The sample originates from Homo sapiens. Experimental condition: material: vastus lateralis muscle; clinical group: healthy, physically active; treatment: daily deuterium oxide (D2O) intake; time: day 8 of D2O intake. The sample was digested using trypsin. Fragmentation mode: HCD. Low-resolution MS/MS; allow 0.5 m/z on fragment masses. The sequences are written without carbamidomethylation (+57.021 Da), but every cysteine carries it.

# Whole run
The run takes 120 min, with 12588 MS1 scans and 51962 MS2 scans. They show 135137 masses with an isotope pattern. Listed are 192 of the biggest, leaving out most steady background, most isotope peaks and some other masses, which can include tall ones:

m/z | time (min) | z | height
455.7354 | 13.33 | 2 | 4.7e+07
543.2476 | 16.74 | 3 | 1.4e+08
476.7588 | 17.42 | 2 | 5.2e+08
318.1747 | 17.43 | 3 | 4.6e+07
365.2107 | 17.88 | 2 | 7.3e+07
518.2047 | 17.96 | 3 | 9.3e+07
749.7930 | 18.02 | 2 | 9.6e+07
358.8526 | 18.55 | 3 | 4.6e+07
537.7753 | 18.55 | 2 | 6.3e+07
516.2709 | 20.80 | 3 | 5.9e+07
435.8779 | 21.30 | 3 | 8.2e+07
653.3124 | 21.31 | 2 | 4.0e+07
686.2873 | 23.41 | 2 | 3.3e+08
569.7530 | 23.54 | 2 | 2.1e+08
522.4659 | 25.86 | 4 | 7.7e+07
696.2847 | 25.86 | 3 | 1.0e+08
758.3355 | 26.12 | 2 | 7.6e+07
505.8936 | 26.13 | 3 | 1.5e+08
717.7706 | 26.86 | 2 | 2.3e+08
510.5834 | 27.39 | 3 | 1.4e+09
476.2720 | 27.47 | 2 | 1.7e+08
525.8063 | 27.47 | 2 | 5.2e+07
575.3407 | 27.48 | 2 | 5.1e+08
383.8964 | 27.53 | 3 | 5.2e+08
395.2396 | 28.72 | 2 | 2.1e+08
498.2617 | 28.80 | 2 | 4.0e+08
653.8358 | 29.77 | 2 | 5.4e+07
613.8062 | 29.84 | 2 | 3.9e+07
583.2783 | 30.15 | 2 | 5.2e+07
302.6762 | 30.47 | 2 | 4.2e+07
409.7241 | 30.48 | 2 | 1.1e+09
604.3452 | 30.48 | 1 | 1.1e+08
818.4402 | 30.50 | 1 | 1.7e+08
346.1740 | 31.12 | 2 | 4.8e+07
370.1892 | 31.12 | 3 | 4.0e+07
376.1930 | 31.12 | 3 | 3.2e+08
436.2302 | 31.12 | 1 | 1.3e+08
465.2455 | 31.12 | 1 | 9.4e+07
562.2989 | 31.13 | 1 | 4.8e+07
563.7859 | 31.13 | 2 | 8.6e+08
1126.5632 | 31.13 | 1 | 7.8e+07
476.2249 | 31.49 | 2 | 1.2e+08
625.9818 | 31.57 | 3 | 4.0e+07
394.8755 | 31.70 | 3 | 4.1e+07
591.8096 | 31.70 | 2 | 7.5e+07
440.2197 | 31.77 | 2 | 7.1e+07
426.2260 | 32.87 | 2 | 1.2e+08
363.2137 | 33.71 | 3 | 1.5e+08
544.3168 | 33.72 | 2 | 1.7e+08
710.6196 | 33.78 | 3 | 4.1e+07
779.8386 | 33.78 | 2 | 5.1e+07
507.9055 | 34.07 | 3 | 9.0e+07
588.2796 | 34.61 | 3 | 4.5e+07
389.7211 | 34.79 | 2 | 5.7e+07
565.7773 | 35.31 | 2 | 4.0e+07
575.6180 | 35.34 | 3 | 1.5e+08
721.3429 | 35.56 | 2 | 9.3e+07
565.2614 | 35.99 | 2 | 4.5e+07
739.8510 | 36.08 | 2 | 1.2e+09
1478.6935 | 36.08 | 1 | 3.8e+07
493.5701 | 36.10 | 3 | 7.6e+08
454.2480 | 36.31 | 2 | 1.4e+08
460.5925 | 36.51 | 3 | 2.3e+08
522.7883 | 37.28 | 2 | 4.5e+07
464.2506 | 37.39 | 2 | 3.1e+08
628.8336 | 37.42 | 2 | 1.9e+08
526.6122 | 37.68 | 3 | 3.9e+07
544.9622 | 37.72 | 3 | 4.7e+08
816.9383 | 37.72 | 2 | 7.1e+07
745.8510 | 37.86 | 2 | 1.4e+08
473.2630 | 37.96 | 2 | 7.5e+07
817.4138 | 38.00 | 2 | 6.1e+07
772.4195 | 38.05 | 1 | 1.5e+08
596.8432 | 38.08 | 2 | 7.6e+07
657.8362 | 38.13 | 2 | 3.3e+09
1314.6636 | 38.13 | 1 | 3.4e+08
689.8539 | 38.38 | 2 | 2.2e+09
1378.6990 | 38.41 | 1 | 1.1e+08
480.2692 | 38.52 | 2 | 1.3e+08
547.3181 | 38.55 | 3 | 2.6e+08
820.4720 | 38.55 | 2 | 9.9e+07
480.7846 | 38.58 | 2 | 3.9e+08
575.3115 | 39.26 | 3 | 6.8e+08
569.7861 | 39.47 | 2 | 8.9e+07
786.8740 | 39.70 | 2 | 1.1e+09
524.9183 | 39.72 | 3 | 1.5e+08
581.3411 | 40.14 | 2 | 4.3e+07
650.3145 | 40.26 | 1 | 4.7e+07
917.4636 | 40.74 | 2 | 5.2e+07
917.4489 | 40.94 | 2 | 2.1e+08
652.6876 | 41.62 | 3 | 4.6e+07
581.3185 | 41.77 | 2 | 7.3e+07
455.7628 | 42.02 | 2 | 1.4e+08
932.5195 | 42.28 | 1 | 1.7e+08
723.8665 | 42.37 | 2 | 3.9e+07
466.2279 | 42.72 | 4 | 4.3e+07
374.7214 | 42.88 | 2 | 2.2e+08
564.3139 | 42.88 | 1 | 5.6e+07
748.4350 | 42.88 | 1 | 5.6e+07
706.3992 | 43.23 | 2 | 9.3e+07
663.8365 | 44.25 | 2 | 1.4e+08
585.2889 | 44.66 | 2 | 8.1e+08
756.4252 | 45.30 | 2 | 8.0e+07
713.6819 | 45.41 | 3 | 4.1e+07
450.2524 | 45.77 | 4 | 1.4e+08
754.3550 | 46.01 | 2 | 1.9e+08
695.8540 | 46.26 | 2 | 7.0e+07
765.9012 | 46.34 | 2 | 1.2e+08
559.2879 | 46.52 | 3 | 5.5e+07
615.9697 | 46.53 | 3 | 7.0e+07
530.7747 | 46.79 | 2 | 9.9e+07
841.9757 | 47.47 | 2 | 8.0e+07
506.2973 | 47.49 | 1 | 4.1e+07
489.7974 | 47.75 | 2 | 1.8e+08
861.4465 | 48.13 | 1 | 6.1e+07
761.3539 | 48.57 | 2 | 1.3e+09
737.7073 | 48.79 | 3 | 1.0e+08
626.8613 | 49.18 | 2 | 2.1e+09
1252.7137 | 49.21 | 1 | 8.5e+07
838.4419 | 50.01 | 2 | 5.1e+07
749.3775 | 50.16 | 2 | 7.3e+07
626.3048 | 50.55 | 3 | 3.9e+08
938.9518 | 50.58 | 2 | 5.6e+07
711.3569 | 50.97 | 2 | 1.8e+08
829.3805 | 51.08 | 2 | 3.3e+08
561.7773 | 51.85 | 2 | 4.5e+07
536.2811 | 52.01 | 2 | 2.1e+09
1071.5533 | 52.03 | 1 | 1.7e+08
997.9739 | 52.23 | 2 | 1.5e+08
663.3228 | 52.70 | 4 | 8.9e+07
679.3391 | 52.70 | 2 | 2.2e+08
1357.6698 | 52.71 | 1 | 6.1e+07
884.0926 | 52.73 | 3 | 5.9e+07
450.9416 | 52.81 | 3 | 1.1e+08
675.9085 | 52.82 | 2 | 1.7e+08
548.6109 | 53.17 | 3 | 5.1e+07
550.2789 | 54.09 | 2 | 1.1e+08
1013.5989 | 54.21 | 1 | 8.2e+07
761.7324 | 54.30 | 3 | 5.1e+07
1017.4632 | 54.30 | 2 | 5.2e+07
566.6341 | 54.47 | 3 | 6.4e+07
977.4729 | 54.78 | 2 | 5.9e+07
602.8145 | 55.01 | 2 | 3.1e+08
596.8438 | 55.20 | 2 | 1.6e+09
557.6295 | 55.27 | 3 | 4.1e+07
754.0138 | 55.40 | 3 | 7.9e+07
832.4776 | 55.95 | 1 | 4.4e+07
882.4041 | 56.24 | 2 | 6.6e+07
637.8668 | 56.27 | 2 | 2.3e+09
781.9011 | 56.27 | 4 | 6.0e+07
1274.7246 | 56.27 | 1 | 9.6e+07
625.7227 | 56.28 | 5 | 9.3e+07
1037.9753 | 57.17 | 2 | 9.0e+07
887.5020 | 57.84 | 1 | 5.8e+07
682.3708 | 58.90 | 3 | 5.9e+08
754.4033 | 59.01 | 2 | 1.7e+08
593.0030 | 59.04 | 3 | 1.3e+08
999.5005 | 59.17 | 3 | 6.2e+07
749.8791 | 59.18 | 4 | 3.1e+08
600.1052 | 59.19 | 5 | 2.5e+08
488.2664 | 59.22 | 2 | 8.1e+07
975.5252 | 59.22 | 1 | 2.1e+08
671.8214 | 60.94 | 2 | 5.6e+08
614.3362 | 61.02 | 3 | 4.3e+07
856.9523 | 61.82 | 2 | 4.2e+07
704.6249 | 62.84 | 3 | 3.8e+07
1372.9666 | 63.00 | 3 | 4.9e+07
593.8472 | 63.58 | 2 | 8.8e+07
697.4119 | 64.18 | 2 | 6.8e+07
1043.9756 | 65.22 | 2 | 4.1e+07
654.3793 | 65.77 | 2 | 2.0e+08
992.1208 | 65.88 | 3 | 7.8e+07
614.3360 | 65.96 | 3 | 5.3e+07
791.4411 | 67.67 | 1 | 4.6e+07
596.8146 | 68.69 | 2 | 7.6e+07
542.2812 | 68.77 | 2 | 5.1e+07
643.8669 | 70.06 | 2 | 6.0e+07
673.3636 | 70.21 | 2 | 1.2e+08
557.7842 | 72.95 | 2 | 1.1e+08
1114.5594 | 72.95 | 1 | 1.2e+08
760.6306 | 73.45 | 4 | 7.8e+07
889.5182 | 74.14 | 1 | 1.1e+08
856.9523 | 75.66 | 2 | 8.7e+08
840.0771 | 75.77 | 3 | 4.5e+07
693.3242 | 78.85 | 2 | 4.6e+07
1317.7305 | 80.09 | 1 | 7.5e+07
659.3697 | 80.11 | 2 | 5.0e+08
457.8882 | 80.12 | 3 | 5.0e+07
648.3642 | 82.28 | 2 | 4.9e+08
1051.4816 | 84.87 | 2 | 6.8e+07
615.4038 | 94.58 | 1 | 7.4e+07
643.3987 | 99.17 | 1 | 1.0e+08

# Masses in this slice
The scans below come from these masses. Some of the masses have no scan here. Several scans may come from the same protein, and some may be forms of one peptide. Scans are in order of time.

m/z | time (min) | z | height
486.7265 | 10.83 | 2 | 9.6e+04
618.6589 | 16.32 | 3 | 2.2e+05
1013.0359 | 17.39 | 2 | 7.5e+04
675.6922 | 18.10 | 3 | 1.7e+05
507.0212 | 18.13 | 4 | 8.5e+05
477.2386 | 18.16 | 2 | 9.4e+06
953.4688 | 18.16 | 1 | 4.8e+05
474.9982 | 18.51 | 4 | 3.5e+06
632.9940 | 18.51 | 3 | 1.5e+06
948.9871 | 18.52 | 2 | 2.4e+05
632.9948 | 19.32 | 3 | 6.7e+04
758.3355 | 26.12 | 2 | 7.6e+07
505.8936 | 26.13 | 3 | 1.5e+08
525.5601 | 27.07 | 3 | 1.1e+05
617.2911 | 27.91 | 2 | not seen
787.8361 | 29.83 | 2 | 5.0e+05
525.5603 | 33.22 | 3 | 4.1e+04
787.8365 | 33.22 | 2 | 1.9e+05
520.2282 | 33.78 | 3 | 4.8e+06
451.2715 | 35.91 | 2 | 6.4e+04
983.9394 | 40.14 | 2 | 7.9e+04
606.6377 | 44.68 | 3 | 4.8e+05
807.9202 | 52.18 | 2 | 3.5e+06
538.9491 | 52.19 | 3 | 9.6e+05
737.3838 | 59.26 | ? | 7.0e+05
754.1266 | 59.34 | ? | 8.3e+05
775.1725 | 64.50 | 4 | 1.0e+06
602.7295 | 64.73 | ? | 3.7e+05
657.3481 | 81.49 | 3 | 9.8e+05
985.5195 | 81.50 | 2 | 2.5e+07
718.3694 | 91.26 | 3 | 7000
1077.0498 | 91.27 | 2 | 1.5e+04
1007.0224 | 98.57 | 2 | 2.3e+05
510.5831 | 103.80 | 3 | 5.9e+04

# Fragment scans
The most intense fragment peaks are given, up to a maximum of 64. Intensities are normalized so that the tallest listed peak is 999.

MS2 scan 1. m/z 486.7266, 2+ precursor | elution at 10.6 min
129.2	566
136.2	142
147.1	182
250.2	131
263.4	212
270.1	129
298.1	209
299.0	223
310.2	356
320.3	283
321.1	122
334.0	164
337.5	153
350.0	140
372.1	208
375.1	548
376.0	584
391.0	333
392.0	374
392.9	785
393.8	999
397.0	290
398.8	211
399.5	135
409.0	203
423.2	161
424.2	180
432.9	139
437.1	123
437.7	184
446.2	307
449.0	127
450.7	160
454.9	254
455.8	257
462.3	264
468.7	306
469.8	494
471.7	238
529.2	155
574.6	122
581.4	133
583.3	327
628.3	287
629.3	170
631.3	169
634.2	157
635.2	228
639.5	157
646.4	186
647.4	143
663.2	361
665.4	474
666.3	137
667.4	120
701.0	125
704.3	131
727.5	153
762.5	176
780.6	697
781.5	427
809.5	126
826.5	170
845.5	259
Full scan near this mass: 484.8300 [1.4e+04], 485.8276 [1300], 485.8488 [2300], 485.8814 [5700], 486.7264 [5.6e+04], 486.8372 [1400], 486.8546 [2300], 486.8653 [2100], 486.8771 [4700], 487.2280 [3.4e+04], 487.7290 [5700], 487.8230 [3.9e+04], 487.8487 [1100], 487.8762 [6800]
Fragment ions: 147.1 -> y1; 310.2 -> y2; 424.2 -> y3; 391.0 -> b3; 462.3 -> b4; 663.2 -> b6; 129.2 -> y1-H2O; 136.2 -> immonium Y
Peptide matches: {"KDM[Oxidation]ASNYK": "90%"}
Protein: Myoglobin (MB, P02144)

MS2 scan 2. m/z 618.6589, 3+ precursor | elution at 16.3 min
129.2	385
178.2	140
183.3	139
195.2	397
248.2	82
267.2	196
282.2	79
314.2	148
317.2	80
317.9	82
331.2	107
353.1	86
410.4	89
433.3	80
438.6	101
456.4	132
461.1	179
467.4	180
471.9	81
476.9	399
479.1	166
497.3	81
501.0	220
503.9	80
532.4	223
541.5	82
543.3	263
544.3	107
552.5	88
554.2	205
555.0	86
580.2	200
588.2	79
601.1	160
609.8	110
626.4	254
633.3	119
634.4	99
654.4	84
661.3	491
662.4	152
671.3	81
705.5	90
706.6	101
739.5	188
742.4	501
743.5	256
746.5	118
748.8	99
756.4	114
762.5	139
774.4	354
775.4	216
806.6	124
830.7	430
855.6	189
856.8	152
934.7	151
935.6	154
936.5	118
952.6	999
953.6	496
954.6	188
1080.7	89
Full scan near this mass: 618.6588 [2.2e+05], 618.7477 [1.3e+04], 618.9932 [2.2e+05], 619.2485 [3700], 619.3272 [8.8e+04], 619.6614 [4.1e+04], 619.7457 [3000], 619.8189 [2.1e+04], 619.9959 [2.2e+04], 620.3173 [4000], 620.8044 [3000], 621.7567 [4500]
Fragment ions: 248.2 -> y2; 456.4 -> y4; 543.3 -> y5; 671.3 -> y6; 742.4 -> y7; 855.6 -> y8; 952.6 -> y9; 476.9 -> y9^2; 1080.7 -> y10; 830.7 -> y15^2; 554.2 -> y15^3; 195.2 -> b2; 461.1 -> b4; 661.3 -> b6; 331.2 -> b6^2; 774.4 -> b7; 129.2 -> y1-H2O; 654.4 -> y6-NH3; 588.2 -> y11-H2O^2; 314.2 -> b3-H2O; 756.4 -> b7-H2O; 433.3 -> a4; 544.3 -> y5 M+1; 662.4 -> b6 M+1; 743.5 -> y7 M+1; 775.4 -> b7 M+1; 953.6 -> y9 M+1
Peptide matches: {"GHHEAEIKPLAQSHATK": "70%", "GHHEAELKPLAQSHATK": "25%"}
Protein: Myoglobin (MB, P02144)

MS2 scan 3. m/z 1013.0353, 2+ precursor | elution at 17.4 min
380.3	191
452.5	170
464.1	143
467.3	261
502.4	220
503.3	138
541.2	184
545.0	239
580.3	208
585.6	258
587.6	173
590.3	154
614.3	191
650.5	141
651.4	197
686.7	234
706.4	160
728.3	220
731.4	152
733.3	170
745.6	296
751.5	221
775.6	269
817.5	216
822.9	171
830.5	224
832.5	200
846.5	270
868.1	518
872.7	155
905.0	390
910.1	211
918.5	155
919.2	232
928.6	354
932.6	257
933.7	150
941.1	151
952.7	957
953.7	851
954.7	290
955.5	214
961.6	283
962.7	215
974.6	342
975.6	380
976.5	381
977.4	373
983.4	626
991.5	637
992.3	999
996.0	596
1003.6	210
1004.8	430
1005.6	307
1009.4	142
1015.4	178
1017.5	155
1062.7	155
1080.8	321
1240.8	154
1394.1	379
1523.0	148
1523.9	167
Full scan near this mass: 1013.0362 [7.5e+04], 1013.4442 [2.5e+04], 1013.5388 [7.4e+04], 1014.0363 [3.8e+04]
Fragment ions: -
Peptide matches: unidentified

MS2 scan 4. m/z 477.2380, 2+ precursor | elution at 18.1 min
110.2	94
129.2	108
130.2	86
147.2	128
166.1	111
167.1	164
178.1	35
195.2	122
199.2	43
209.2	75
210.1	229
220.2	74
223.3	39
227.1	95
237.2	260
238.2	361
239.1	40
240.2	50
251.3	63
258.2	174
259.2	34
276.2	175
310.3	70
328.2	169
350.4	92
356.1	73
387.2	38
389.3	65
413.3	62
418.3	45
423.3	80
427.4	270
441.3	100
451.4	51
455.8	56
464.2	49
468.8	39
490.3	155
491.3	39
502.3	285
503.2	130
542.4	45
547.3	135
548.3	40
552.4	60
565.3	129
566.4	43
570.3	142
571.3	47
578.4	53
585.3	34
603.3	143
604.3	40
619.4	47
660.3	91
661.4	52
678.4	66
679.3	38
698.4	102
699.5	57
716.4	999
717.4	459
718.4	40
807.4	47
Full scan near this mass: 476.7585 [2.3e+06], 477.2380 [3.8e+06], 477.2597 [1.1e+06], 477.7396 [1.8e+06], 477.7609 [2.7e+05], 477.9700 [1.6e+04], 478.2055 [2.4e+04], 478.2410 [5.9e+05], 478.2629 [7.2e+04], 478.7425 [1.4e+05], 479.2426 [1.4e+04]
Fragment ions: 147.2 -> y1; 276.2 -> y2; 389.3 -> y3; 490.3 -> y4; 619.4 -> y5; 310.3 -> y5^2; 716.4 -> y6; 427.4 -> y7^2; 238.2 -> b2; 464.2 -> b4; 565.3 -> b5; 678.4 -> b6; 807.4 -> b7; 129.2 -> y1-H2O; 258.2 -> y2-H2O; 698.4 -> y6-H2O; 220.2 -> b2-H2O; 547.3 -> b5-H2O; 660.3 -> b6-H2O; 210.1 -> a2; 110.2 -> immonium H; 491.3 -> y4 M+1; 548.3 -> b5-H2O M+1; 566.4 -> b5 M+1; 661.4 -> b6-H2O M+1; 679.3 -> b6 M+1; 717.4 -> y6 M+1
Peptide matches: {"[Carbamyl]-GHPETLEK": "90%"}
Protein: Myoglobin (MB, P02144)

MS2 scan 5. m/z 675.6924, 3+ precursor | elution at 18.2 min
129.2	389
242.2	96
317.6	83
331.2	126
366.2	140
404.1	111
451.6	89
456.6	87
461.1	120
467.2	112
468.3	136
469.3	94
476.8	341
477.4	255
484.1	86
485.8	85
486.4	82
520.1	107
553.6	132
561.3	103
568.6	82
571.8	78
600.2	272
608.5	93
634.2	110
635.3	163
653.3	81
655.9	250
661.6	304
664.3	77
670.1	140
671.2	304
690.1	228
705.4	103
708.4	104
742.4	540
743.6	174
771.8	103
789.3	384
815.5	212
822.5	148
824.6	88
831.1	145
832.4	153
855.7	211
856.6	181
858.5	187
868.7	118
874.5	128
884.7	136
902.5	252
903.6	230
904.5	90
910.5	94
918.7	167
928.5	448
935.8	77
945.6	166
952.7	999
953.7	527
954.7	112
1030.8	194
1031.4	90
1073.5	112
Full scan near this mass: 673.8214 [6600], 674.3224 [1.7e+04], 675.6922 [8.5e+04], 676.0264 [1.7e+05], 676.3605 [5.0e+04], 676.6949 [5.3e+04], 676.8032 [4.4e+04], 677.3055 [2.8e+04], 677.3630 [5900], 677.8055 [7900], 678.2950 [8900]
Fragment ions: -
Peptide matches: no confident match

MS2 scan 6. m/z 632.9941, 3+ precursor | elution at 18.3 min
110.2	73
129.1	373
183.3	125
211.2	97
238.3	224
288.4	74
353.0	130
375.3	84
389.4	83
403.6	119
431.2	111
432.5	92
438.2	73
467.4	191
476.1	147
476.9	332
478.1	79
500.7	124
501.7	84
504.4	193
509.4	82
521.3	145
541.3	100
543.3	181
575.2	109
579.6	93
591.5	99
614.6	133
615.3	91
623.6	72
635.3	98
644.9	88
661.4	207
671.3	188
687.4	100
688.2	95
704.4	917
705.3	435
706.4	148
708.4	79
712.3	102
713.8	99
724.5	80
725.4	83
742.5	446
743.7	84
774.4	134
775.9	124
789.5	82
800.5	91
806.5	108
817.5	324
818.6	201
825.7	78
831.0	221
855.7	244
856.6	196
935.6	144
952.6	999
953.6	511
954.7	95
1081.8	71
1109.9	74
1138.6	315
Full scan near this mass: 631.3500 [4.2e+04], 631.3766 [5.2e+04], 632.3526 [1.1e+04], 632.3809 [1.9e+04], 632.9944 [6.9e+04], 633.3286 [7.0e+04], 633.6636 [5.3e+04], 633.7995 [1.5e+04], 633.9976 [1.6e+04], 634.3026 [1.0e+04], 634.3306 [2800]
Fragment ions: 543.3 -> y5; 671.3 -> y6; 742.5 -> y7; 855.7 -> y8; 952.6 -> y9; 476.9 -> y9^2; 541.3 -> y10^2; 238.3 -> b2; 375.3 -> b3; 504.4 -> b4; 575.2 -> b5; 288.4 -> b5^2; 704.4 -> b6; 353.0 -> b6^2; 817.5 -> b7; 825.7 -> b15^2; 129.1 -> y1-H2O; 438.2 -> y4-H2O; 724.5 -> y7-H2O; 725.4 -> y7-NH3; 110.2 -> immonium H; 705.3 -> b6 M+1; 818.6 -> b7 M+1; 953.6 -> y9 M+1
Peptide matches: {"[Carbamyl]-GHHEAEIKPLAQSHATK": "70%", "[Carbamyl]-GHHEAELKPLAQSHATK": "15%"}
Protein: Myoglobin (MB, P02144)

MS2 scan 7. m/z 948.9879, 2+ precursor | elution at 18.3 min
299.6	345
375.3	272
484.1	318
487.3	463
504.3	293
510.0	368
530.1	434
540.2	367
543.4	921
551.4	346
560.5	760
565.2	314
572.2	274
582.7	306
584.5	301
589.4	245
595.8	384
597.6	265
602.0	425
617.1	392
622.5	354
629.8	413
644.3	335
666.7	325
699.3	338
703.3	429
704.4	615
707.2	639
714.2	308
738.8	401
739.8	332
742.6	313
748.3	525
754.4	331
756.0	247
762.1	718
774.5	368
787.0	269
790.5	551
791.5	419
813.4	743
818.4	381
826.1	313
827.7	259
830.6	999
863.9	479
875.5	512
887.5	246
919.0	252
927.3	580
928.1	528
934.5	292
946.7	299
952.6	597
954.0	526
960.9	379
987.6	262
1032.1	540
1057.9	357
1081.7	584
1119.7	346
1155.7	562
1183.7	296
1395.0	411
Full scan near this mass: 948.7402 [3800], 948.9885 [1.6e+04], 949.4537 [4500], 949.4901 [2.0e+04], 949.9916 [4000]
Fragment ions: 543.4 -> y5; 742.6 -> y7; 952.6 -> y9; 597.6 -> y11^2; 762.1 -> y14^2; 830.6 -> y15^2; 375.3 -> b3; 504.3 -> b4; 704.4 -> b6; 1155.7 -> b10; 934.5 -> y9-H2O
Peptide matches: {"[Carbamyl]-GHHEAEIKPLAQSHATK": "60%", "[Carbamyl]-GHHEAELKPLAQSHATK": "10%"}
Protein: Myoglobin (MB, P02144), if the peptide is right

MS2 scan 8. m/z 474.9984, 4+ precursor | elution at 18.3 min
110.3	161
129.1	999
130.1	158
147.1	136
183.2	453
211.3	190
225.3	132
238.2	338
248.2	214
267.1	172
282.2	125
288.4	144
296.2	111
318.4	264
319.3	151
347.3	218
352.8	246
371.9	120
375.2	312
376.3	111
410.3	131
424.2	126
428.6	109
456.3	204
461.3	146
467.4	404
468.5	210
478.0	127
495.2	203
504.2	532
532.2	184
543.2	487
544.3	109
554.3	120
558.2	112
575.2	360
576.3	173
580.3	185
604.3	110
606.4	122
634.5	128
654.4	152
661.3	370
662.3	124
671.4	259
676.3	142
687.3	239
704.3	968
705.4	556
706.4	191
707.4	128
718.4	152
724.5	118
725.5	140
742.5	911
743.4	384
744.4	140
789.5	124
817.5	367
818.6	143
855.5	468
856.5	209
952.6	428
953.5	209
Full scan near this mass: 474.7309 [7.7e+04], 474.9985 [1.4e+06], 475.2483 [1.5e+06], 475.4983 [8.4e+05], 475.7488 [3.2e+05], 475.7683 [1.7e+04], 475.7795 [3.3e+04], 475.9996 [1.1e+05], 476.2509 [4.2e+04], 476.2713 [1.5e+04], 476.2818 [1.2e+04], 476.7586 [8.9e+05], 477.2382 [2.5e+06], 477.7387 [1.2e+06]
Fragment ions: 147.1 -> y1; 248.2 -> y2; 319.3 -> y3; 456.3 -> y4; 543.2 -> y5; 671.4 -> y6; 742.5 -> y7; 371.9 -> y7^2; 855.5 -> y8; 428.6 -> y8^2; 952.6 -> y9; 238.2 -> b2; 375.2 -> b3; 504.2 -> b4; 575.2 -> b5; 288.4 -> b5^2; 704.3 -> b6; 352.8 -> b6^2; 817.5 -> b7; 129.1 -> y1-H2O; 654.4 -> y6-NH3; 347.3 -> a3; 676.3 -> a6; 376.3 -> b3 M+1; 544.3 -> y5 M+1; 576.3 -> b5 M+1; 705.4 -> b6 M+1; 743.4 -> y7 M+1; 818.6 -> b7 M+1; 856.5 -> y8 M+1; 953.5 -> y9 M+1
Peptide matches: {"[Carbamyl]-GHHEAEIKPLAQSHATK": "75%", "[Carbamyl]-GHHEAELKPLAQSHATK": "15%"}
Protein: Myoglobin (MB, P02144)

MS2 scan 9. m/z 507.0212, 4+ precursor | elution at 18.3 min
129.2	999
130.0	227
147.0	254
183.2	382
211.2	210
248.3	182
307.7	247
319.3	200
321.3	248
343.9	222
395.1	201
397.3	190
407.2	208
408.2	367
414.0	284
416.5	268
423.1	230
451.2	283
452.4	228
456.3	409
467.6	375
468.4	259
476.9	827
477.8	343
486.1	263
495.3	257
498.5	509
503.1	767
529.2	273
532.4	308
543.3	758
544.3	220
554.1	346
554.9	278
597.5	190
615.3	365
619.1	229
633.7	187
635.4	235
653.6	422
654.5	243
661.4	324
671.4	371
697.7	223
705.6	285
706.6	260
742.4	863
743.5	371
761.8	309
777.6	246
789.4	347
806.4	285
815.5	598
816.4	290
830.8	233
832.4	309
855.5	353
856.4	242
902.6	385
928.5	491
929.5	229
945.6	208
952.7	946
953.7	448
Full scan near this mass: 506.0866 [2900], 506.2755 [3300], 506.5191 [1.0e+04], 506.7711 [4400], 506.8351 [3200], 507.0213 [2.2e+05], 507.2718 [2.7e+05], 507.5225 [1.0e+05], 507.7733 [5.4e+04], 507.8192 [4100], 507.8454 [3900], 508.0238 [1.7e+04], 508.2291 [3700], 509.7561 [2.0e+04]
Fragment ions: 147.0 -> y1; 248.3 -> y2; 319.3 -> y3; 456.3 -> y4; 543.3 -> y5; 671.4 -> y6; 742.4 -> y7; 855.5 -> y8; 952.7 -> y9; 476.9 -> y9^2; 597.5 -> y11^2; 697.7 -> y13^2; 761.8 -> y14^2; 830.8 -> y15^2; 554.1 -> y15^3; 832.4 -> b7; 945.6 -> b8; 495.3 -> b13^3; 129.2 -> y1-H2O; 211.2 -> b2-H2O; 615.3 -> b5-NH3; 928.5 -> b8-NH3; 544.3 -> y5 M+1; 743.5 -> y7 M+1; 856.4 -> y8 M+1; 929.5 -> b8-NH3 M+1; 953.7 -> y9 M+1
Peptide matches: {"[Carbamyl]-KGHHEAEIKPLAQSHATK": "70%", "[Carbamyl]-KGHHEAELKPLAQSHATK": "15%"}
Protein: Myoglobin (MB, P02144)

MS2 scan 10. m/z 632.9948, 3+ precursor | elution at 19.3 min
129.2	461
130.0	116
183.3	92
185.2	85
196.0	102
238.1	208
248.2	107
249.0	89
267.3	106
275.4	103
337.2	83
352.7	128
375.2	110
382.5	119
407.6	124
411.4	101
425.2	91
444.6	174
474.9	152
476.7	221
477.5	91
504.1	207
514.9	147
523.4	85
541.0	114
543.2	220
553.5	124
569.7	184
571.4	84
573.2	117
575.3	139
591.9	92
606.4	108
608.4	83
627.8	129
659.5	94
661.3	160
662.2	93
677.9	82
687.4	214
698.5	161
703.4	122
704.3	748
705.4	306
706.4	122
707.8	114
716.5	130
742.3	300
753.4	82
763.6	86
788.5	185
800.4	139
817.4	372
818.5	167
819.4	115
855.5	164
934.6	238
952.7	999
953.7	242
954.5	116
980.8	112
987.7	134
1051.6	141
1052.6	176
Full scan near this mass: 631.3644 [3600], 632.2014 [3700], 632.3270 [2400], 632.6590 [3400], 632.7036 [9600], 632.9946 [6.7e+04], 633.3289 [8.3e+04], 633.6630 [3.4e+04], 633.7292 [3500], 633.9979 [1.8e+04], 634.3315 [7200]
Fragment ions: 248.2 -> y2; 543.2 -> y5; 742.3 -> y7; 855.5 -> y8; 952.7 -> y9; 476.7 -> y9^2; 541.0 -> y10^2; 238.1 -> b2; 375.2 -> b3; 504.1 -> b4; 575.3 -> b5; 704.3 -> b6; 352.7 -> b6^2; 817.4 -> b7; 677.9 -> b12^2; 129.2 -> y1-H2O; 705.4 -> b6 M+1; 818.5 -> b7 M+1; 953.7 -> y9 M+1
Peptide matches: {"[Carbamyl]-GHHEAEIKPLAQSHATK": "75%", "[Carbamyl]-GHHEAELKPLAQSHATK": "15%"}
Protein: Myoglobin (MB, P02144)

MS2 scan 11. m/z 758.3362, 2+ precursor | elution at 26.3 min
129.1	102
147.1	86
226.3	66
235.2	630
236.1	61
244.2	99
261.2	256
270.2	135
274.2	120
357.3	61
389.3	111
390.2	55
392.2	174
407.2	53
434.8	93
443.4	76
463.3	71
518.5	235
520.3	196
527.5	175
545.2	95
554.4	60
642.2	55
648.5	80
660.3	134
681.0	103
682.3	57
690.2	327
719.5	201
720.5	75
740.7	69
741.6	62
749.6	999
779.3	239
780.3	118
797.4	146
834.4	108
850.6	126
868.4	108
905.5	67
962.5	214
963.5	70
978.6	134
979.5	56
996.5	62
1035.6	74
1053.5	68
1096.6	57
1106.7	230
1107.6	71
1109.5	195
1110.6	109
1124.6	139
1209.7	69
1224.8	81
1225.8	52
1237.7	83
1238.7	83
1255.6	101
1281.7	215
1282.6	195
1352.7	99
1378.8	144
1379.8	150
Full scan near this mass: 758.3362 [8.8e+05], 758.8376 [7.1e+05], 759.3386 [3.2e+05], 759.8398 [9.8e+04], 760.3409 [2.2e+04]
Fragment ions: 147.1 -> y1; 261.2 -> y2; 392.2 -> y3; 463.3 -> y4; 520.3 -> y5; 648.5 -> y6; 719.5 -> y7; 834.4 -> y8; 905.5 -> y9; 962.5 -> y10; 1109.5 -> y11; 1224.8 -> y12; 1281.7 -> y13; 1378.8 -> y14; 690.2 -> y14^2; 235.2 -> b2; 407.2 -> b4; 554.4 -> b5; 682.3 -> b7; 797.4 -> b8; 868.4 -> b9; 434.8 -> b9^2; 996.5 -> b10; 1053.5 -> b11; 527.5 -> b11^2; 1124.6 -> b12; 1255.6 -> b13; 129.1 -> y1-H2O; 244.2 -> y2-NH3; 274.2 -> b3-H2O; 389.3 -> b4-H2O; 779.3 -> b8-H2O; 850.6 -> b9-H2O; 978.6 -> b10-H2O; 1035.6 -> b11-H2O; 1106.7 -> b12-H2O; 1352.7 -> b14-NH3; 1096.6 -> a12; 749.6 -> prec-H2O^2; 720.5 -> y7 M+1; 780.3 -> b8-H2O M+1; 963.5 -> y10 M+1; 1110.6 -> y11 M+1; 1225.8 -> y12 M+1; 1282.6 -> y13 M+1; 1379.8 -> y14 M+1
Peptide matches: {"HPGDFGADAQGAMNK": "99%"}
Protein: Myoglobin (MB, P02144)

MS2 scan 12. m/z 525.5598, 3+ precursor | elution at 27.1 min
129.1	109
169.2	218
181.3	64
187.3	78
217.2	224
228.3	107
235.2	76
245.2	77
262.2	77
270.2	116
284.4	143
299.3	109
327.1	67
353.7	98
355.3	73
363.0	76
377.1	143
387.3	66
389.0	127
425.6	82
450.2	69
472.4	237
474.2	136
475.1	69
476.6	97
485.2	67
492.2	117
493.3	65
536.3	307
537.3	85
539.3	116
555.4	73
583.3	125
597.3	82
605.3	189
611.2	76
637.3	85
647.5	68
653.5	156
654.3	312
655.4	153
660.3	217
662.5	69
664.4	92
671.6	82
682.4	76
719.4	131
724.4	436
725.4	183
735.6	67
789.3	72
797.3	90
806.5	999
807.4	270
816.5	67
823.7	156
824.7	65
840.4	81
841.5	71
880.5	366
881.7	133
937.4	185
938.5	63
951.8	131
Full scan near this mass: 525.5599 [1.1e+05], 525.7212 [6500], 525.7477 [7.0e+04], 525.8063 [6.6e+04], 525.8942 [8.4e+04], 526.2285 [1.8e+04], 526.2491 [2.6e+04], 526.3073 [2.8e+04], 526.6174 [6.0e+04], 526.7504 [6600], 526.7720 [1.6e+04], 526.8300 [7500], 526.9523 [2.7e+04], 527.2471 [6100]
Fragment ions: 536.3 -> y5; 664.4 -> y6; 425.6 -> y8^2; 181.3 -> b1; 450.2 -> b4; 597.3 -> b5; 299.3 -> b5^2; 654.3 -> b6; 840.4 -> b8; 129.1 -> y1-H2O; 537.3 -> y5 M+1; 655.4 -> b6 M+1
Peptide matches: {"[Carbamyl]-HPGDFGADAQGAM[Oxidation]NK": "70%"}
Protein: Myoglobin (MB, P02144), if the peptide is right

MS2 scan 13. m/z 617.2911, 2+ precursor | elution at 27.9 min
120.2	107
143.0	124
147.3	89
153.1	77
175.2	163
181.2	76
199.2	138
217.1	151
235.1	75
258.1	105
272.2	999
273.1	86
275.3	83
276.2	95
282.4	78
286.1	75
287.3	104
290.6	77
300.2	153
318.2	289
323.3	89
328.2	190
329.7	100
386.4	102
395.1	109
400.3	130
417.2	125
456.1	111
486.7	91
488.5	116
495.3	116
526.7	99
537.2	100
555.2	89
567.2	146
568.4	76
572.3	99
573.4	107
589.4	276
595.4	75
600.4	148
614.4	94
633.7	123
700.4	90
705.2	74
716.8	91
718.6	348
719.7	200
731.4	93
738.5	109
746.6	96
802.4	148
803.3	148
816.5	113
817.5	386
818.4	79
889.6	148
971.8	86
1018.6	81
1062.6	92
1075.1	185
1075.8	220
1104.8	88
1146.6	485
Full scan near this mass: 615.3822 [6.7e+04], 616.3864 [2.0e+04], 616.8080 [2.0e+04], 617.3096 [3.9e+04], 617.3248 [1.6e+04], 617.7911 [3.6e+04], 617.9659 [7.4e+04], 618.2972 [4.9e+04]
Fragment ions: 147.3 -> y1; 275.3 -> y2; 589.4 -> y4; 718.6 -> y5; 817.5 -> y6; 1104.8 -> y9; 217.1 -> b2; 417.2 -> b4; 258.1 -> y2-NH3; 572.3 -> y4-NH3; 700.4 -> y5-H2O; 199.2 -> b2-H2O; 328.2 -> b3-H2O; 318.2 -> a3; 719.7 -> y5 M+1; 818.4 -> y6 M+1
Peptide matches: {"ESEAVEWQQK": "90%"}

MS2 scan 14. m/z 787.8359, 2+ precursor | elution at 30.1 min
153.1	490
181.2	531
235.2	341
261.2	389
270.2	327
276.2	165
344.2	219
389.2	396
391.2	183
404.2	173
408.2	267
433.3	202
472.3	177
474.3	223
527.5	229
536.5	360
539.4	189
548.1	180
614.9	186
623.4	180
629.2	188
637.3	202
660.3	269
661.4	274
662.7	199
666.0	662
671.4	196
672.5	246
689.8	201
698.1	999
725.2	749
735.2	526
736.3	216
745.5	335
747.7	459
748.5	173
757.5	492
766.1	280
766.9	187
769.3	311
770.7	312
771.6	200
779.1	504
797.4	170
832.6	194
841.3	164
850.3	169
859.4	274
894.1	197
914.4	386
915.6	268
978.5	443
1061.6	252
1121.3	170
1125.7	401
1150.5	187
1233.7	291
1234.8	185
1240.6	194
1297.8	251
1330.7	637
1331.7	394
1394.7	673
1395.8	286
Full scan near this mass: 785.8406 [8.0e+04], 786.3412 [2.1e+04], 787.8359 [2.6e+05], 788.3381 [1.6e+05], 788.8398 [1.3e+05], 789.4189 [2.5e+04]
Fragment ions: 261.2 -> y2; 408.2 -> y3; 536.5 -> y5; 735.2 -> y7; 850.3 -> y8; 978.5 -> y10; 1125.7 -> y11; 1240.6 -> y12; 1297.8 -> y13; 1394.7 -> y14; 698.1 -> y14^2; 181.2 -> b1; 725.2 -> b7; 391.2 -> y3-NH3; 1150.5 -> b12-NH3; 153.1 -> a1; 779.1 -> prec-H2O^2; 736.3 -> y7 M+1; 1395.8 -> y14 M+1
Peptide matches: {"[Carbamyl]-HPGDFGADAQGAM[Oxidation]NK": "90%"}
Protein: Myoglobin (MB, P02144)

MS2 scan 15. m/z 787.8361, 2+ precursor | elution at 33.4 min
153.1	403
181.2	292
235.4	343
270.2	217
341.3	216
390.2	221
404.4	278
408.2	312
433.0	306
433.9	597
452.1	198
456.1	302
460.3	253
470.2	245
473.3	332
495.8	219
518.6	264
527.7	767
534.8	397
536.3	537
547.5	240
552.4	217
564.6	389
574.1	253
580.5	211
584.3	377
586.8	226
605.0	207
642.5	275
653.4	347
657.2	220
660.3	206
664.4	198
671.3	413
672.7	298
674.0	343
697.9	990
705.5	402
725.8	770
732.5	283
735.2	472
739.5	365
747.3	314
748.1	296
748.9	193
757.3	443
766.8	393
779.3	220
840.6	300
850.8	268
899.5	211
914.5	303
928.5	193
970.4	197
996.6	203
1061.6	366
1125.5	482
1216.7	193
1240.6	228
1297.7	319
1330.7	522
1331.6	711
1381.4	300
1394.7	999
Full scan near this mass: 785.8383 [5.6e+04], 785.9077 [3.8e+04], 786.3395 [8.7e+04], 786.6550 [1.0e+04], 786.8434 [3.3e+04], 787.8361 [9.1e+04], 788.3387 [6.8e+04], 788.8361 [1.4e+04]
Same precursor as scan 14, but 3 min later. Recurring here: scan 14's y3, y5, y7, y11, y12, y13, y14 and y14^2.
Fragment ions: 408.2 -> y3; 536.3 -> y5; 664.4 -> y6; 735.2 -> y7; 1125.5 -> y11; 1240.6 -> y12; 1297.7 -> y13; 1394.7 -> y14; 697.9 -> y14^2; 181.2 -> b1; 390.2 -> y3-H2O; 153.1 -> a1
Peptide matches: {"[Carbamyl]-HPGDFGADAQGAM[Oxidation]NK": "90%"}
Protein: Myoglobin (MB, P02144)

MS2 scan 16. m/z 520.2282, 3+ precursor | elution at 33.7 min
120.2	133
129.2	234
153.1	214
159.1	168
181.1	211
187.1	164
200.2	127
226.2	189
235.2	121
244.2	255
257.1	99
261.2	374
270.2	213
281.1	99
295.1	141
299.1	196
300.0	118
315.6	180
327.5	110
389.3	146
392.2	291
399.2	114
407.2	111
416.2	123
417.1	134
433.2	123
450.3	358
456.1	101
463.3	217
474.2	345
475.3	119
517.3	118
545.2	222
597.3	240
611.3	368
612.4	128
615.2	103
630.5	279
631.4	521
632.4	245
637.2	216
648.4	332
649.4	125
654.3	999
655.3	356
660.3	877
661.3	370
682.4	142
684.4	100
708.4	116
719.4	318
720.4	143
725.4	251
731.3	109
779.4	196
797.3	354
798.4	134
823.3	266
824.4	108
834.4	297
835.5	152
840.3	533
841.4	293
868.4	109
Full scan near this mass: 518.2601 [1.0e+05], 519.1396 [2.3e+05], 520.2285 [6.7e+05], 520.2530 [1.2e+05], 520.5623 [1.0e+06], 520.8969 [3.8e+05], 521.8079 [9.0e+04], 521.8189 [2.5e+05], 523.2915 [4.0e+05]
Compared with scan 14, this peptide measures about 15.99 Da lighter. Shared peaks include scan 14's b1, b7 and y2. Shifted by that mass: scan 14's y3 to 392.2, y7 to 719.4, y8 to 834.4.
Fragment ions: 261.2 -> y2; 392.2 -> y3; 463.3 -> y4; 648.4 -> y6; 719.4 -> y7; 834.4 -> y8; 181.1 -> b1; 450.3 -> b4; 597.3 -> b5; 654.3 -> b6; 725.4 -> b7; 840.3 -> b8; 153.1 -> a1; 120.2 -> immonium F; 649.4 -> y6 M+1; 655.3 -> b6 M+1; 720.4 -> y7 M+1; 835.5 -> y8 M+1; 841.4 -> b8 M+1
Peptide matches: {"[Carbamyl]-HPGDFGADAQGAMNK": "80%"}
Protein: Myoglobin (MB, P02144), if the peptide is right

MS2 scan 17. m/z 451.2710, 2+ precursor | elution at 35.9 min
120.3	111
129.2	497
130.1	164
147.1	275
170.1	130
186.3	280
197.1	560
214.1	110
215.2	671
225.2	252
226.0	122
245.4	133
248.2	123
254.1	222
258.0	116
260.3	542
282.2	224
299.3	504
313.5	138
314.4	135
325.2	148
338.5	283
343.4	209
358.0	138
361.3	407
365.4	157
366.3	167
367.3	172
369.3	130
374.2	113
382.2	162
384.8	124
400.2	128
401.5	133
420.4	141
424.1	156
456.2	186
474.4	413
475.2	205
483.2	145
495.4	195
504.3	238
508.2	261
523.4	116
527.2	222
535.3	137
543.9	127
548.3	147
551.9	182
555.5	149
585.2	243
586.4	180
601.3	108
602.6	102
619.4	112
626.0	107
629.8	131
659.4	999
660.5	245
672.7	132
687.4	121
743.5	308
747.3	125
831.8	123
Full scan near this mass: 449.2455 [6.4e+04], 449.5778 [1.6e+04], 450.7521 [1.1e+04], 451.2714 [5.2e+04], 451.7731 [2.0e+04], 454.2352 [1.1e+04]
Fragment ions: 147.1 -> y1; 260.3 -> y2; 361.3 -> y3; 474.4 -> y4; 602.6 -> y5; 659.4 -> y6; 129.2 -> y1-H2O; 225.2 -> b2-H2O; 282.2 -> b3-H2O; 523.4 -> b5-H2O; 215.2 -> a2; 660.5 -> y6 M+1
Peptide matches: {"EIGQITLK": "99%"}
Protein: SH3 and cysteine-rich domain-containing protein 3 (STAC3, Q96MF2)

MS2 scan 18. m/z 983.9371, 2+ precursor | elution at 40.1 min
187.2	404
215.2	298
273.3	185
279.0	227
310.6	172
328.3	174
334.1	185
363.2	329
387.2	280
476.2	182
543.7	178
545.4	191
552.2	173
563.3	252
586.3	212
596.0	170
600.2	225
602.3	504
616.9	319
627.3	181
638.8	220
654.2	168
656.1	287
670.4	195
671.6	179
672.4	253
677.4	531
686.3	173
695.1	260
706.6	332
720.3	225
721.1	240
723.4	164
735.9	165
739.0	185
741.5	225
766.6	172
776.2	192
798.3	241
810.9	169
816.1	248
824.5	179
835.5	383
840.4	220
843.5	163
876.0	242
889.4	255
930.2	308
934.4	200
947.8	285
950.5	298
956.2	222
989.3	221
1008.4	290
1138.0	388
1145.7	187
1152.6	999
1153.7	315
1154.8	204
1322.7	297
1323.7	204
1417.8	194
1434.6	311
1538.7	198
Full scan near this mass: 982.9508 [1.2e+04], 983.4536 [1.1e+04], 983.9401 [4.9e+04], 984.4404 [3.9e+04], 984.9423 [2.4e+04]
Fragment ions: 363.2 -> y3; 476.2 -> y4; 706.6 -> y6; 835.5 -> y7; 950.5 -> y8; 1152.6 -> y10; 1322.7 -> y12; 1538.7 -> y14; 627.3 -> b6-H2O; 215.2 -> a2; 1153.7 -> y10 M+1; 1323.7 -> y12 M+1
Peptide matches: {"ELGESEGLSDDEETISTR": "90%"}
Protein: Isoform Mu17 of Ankyrin-1 (ANK1, P16157-17)

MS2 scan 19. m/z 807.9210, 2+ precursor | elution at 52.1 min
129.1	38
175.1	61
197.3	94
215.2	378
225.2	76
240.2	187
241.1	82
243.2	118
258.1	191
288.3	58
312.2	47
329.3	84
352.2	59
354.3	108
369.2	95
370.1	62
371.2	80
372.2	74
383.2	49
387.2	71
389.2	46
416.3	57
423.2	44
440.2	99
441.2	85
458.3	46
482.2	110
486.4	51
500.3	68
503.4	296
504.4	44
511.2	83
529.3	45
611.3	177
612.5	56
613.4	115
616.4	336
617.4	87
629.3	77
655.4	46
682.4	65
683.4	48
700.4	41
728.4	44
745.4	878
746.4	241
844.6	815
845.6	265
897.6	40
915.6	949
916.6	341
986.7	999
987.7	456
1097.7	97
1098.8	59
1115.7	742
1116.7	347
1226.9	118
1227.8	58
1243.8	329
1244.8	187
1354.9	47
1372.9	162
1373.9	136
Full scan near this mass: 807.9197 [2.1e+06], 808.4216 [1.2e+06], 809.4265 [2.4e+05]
Fragment ions: 175.1 -> y1; 288.3 -> y2; 416.3 -> y3; 503.4 -> y4; 616.4 -> y5; 745.4 -> y6; 844.6 -> y7; 915.6 -> y8; 458.3 -> y8^2; 986.7 -> y9; 1115.7 -> y10; 1243.8 -> y11; 1372.9 -> y12; 243.2 -> b2; 372.2 -> b3; 500.3 -> b4; 629.3 -> b5; 700.4 -> b6; 486.4 -> y4-NH3; 728.4 -> y6-NH3; 897.6 -> y8-H2O; 1097.7 -> y10-H2O; 613.4 -> y11-H2O^2; 225.2 -> b2-H2O; 354.3 -> b3-H2O; 482.2 -> b4-H2O; 611.3 -> b5-H2O; 682.4 -> b6-H2O; 215.2 -> a2; 504.4 -> y4 M+1; 617.4 -> y5 M+1; 746.4 -> y6 M+1; 845.6 -> y7 M+1; 916.6 -> y8 M+1; 987.7 -> y9 M+1; 1098.8 -> y10-H2O M+1; 1116.7 -> y10 M+1; 1244.8 -> y11 M+1; 1373.9 -> y12 M+1
Peptide matches: {"EIEQEAAVELSQLR": "99%"}
Protein: Cytochrome b-c1 complex subunit Rieske, mitochondrial (UQCRFS1, P47985)

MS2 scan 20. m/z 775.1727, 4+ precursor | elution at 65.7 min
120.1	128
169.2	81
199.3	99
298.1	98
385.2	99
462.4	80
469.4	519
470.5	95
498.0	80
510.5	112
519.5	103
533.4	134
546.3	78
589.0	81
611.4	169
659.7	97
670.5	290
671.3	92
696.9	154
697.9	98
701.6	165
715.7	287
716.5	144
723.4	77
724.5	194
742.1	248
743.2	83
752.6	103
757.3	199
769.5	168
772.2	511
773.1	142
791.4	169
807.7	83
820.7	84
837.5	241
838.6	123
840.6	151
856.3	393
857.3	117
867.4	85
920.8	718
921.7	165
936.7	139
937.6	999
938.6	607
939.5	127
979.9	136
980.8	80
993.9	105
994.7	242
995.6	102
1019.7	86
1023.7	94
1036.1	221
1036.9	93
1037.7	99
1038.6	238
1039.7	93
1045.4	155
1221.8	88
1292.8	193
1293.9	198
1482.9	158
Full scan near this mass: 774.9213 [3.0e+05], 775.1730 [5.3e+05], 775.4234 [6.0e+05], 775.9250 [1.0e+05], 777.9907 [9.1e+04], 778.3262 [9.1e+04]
Fragment ions: 462.4 -> y4; 533.4 -> y5; 670.5 -> y6; 769.5 -> y7; 840.6 -> y8; 937.6 -> y9; 469.4 -> y9^2; 1038.6 -> y10; 807.7 -> b15^2; 856.3 -> b16^2; 994.7 -> y19-H2O^2; 742.1 -> b14-H2O^2; 120.1 -> immonium F; 671.3 -> y6 M+1; 938.6 -> y9 M+1; 1039.7 -> y10 M+1
Peptide matches: {"KLLSHSLLVTLASHLPSDFTPAVHASLDK": "90%"}
Protein: Hemoglobin subunit alpha (HBA, P01966, Bos taurus) (or a close relative), a common contaminant

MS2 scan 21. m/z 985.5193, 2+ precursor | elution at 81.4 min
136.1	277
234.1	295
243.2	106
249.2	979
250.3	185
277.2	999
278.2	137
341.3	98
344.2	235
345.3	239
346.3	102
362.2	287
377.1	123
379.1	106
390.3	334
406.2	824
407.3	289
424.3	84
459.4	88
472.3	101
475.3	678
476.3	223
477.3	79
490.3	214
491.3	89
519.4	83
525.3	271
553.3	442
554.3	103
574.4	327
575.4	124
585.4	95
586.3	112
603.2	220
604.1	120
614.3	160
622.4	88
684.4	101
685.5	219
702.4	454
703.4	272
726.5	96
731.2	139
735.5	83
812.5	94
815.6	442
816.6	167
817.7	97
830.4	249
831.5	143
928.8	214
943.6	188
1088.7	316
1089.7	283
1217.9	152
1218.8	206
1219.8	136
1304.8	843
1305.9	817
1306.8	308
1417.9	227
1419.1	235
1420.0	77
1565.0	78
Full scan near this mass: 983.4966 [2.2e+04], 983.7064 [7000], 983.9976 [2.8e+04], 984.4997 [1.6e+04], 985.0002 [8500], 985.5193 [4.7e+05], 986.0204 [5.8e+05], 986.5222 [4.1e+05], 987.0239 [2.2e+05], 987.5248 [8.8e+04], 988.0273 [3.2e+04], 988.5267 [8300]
Fragment ions: 234.1 -> y2; 362.2 -> y3; 475.3 -> y4; 574.4 -> y5; 702.4 -> y6; 815.6 -> y7; 1088.7 -> y9; 1304.8 -> y11; 1417.9 -> y12; 1565.0 -> y13; 277.2 -> b2; 406.2 -> b3; 553.3 -> b4; 344.2 -> y3-H2O; 345.3 -> y3-NH3; 684.4 -> y6-H2O; 685.5 -> y6-NH3; 735.5 -> b6-H2O; 249.2 -> a2; 525.3 -> a4; 407.3 -> b3 M+1; 476.3 -> y4 M+1; 554.3 -> b4 M+1; 575.4 -> y5 M+1; 703.4 -> y6 M+1; 816.6 -> y7 M+1; 1305.9 -> y11 M+1; 1419.1 -> y12 M+1
Peptide matches: {"YLEFISECIIQVLQSK": "99%"}
Protein: Myoglobin (MB, P02144)

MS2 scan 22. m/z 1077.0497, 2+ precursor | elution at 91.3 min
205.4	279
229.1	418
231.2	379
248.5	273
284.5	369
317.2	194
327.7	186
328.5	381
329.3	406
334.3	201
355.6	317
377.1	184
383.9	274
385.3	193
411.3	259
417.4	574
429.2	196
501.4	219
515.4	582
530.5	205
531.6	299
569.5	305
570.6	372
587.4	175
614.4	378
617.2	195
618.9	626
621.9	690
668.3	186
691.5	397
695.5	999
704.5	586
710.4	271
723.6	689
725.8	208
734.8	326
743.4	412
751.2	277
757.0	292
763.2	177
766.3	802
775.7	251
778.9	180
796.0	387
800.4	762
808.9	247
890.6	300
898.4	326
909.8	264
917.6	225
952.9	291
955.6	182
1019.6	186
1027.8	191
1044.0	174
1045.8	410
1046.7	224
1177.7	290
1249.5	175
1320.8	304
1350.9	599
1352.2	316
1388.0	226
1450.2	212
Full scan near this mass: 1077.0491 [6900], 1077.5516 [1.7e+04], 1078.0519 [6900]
Fragment ions: 515.4 -> y5; 614.4 -> y6; 800.4 -> y8; 1045.8 -> y11; 1350.9 -> y14; 725.8 -> y15^2; 229.1 -> b2; 328.5 -> b3; 429.2 -> b4; 704.5 -> b6; 890.6 -> b8; 385.3 -> y4-NH3; 411.3 -> b4-H2O; 1177.7 -> b11-H2O; 1249.5 -> b12-NH3; 1046.7 -> y11 M+1
Peptide matches: {"[Carbamyl]-NAVTQFVSSMSASADVLALAK": "85%"}
Protein: Cytochrome b-c1 complex subunit Rieske, mitochondrial (UQCRFS1, P47985) (or a close relative)

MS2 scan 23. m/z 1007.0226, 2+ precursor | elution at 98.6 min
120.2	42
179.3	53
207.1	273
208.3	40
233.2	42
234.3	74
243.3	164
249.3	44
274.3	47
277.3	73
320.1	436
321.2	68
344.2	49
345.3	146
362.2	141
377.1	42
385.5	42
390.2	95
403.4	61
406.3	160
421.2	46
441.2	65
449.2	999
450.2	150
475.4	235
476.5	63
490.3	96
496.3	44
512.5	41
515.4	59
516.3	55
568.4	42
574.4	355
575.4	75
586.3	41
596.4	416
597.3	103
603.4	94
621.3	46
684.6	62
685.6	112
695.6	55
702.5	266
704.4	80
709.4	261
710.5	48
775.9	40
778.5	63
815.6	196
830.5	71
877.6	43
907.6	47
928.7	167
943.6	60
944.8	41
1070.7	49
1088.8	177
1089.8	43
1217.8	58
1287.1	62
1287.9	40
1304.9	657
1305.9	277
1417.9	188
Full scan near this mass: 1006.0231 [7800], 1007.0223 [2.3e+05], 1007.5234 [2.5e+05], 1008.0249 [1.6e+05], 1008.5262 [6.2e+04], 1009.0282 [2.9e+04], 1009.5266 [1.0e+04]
Relative to scan 21, the neutral mass is about 43.01 Da heavier. The peaks in common include that scan's y3, y4, y5, y6, y7, y9, y11 and y12. Shifted by that mass: that scan's b2 to 320.1, b3 to 449.2, b4 to 596.4.
Fragment ions: 234.3 -> y2; 362.2 -> y3; 475.4 -> y4; 574.4 -> y5; 702.5 -> y6; 815.6 -> y7; 928.7 -> y8; 1088.8 -> y9; 1217.8 -> y10; 1304.9 -> y11; 1417.9 -> y12; 207.1 -> b1; 320.1 -> b2; 449.2 -> b3; 596.4 -> b4; 709.4 -> b5; 345.3 -> y3-NH3; 684.6 -> y6-H2O; 1070.7 -> y9-H2O; 778.5 -> b6-H2O; 907.6 -> b7-H2O; 179.3 -> a1; 421.2 -> a3; 568.4 -> a4; 120.2 -> immonium F; 450.2 -> b3 M+1; 476.5 -> y4 M+1; 575.4 -> y5 M+1; 597.3 -> b4 M+1; 710.5 -> b5 M+1; 1089.8 -> y9 M+1; 1305.9 -> y11 M+1
Peptide matches: {"[Carbamyl]-YLEFISECIIQVLQSK": "90%"}
Protein: Myoglobin (MB, P02144)

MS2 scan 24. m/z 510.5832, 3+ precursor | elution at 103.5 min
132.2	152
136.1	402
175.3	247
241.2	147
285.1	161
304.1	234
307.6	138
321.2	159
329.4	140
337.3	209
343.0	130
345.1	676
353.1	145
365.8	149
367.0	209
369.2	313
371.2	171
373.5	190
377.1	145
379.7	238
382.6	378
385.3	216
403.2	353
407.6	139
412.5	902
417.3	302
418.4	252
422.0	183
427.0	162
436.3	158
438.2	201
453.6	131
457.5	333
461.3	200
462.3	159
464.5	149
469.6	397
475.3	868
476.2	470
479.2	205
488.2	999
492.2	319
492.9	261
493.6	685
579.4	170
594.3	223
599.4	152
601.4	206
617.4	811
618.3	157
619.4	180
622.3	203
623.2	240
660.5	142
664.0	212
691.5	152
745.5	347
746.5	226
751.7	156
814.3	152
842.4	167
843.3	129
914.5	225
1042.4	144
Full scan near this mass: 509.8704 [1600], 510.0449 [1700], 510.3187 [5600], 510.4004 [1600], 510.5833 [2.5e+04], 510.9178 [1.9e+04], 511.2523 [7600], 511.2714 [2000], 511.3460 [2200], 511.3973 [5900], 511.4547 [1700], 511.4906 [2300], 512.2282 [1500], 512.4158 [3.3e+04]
Fragment ions: -
Peptide matches: unknown

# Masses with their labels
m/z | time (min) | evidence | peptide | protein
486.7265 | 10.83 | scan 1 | KDM[Oxidation]ASNYK | MB
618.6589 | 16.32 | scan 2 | GHHEAEIKPLAQSHATK (I or L uncertain) | MB
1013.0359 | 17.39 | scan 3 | unknown | -
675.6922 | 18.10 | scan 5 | unknown | -
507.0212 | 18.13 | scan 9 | [Carbamyl]-KGHHEAEIKPLAQSHATK (I or L uncertain) | MB
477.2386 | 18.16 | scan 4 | [Carbamyl]-GHPETLEK | MB
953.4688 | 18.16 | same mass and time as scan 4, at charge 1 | [Carbamyl]-GHPETLEK | MB
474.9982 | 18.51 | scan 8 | [Carbamyl]-GHHEAEIKPLAQSHATK (I or L uncertain) | MB
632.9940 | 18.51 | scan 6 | [Carbamyl]-GHHEAEIKPLAQSHATK (I or L uncertain) | MB
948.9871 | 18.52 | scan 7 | [Carbamyl]-GHHEAEIKPLAQSHATK (uncertain) | MB, if the peptide is right
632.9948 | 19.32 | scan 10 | [Carbamyl]-GHHEAEIKPLAQSHATK (I or L uncertain) | MB
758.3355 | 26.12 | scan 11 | HPGDFGADAQGAMNK | MB
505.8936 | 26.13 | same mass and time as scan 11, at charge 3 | HPGDFGADAQGAMNK | MB
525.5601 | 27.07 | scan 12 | [Carbamyl]-HPGDFGADAQGAM[Oxidation]NK (uncertain) | MB, if the peptide is right
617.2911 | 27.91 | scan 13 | ESEAVEWQQK | -
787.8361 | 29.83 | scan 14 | [Carbamyl]-HPGDFGADAQGAM[Oxidation]NK | MB
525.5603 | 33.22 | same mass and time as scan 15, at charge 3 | [Carbamyl]-HPGDFGADAQGAM[Oxidation]NK | MB
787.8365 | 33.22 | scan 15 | [Carbamyl]-HPGDFGADAQGAM[Oxidation]NK | MB
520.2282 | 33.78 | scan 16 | [Carbamyl]-HPGDFGADAQGAMNK (uncertain) | MB, if the peptide is right
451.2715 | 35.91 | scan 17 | EIGQITLK | STAC3
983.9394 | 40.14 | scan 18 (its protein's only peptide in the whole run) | ELGESEGLSDDEETISTR | ANK1 (rests on one peptide)
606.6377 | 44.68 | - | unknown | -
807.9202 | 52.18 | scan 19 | EIEQEAAVELSQLR | UQCRFS1
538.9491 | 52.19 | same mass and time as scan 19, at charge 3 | EIEQEAAVELSQLR | UQCRFS1
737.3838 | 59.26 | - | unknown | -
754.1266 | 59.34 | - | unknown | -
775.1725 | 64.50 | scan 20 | KLLSHSLLVTLASHLPSDFTPAVHASLDK | HBA of Bos taurus (or a close relative), a contaminant
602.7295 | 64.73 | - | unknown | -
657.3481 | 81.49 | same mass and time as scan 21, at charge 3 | YLEFISECIIQVLQSK | MB
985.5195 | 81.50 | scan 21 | YLEFISECIIQVLQSK | MB
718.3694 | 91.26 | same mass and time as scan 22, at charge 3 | [Carbamyl]-NAVTQFVSSMSASADVLALAK | UQCRFS1 (or a close relative)
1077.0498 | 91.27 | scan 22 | [Carbamyl]-NAVTQFVSSMSASADVLALAK | UQCRFS1 (or a close relative)
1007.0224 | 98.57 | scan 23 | [Carbamyl]-YLEFISECIIQVLQSK | MB
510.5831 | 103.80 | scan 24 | unknown | -

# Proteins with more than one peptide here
- Scans 1, 2, 4, 6, 8, 9, 10, 11, 14, 15, 21 and 23: 6 peptides of Myoglobin (MB, P02144). These scans cover residues 36-43, 80-97, 104-134 and 141-148 of its 154 residues. Scans 7, 12 and 16 may belong here too.
- Scans 19 and 22: 2 peptides of Cytochrome b-c1 complex subunit Rieske, mitochondrial (UQCRFS1, P47985). These scans cover residues 131-151 and 183-196 of its 274 residues. 1 of the peptides could also come from a close relative.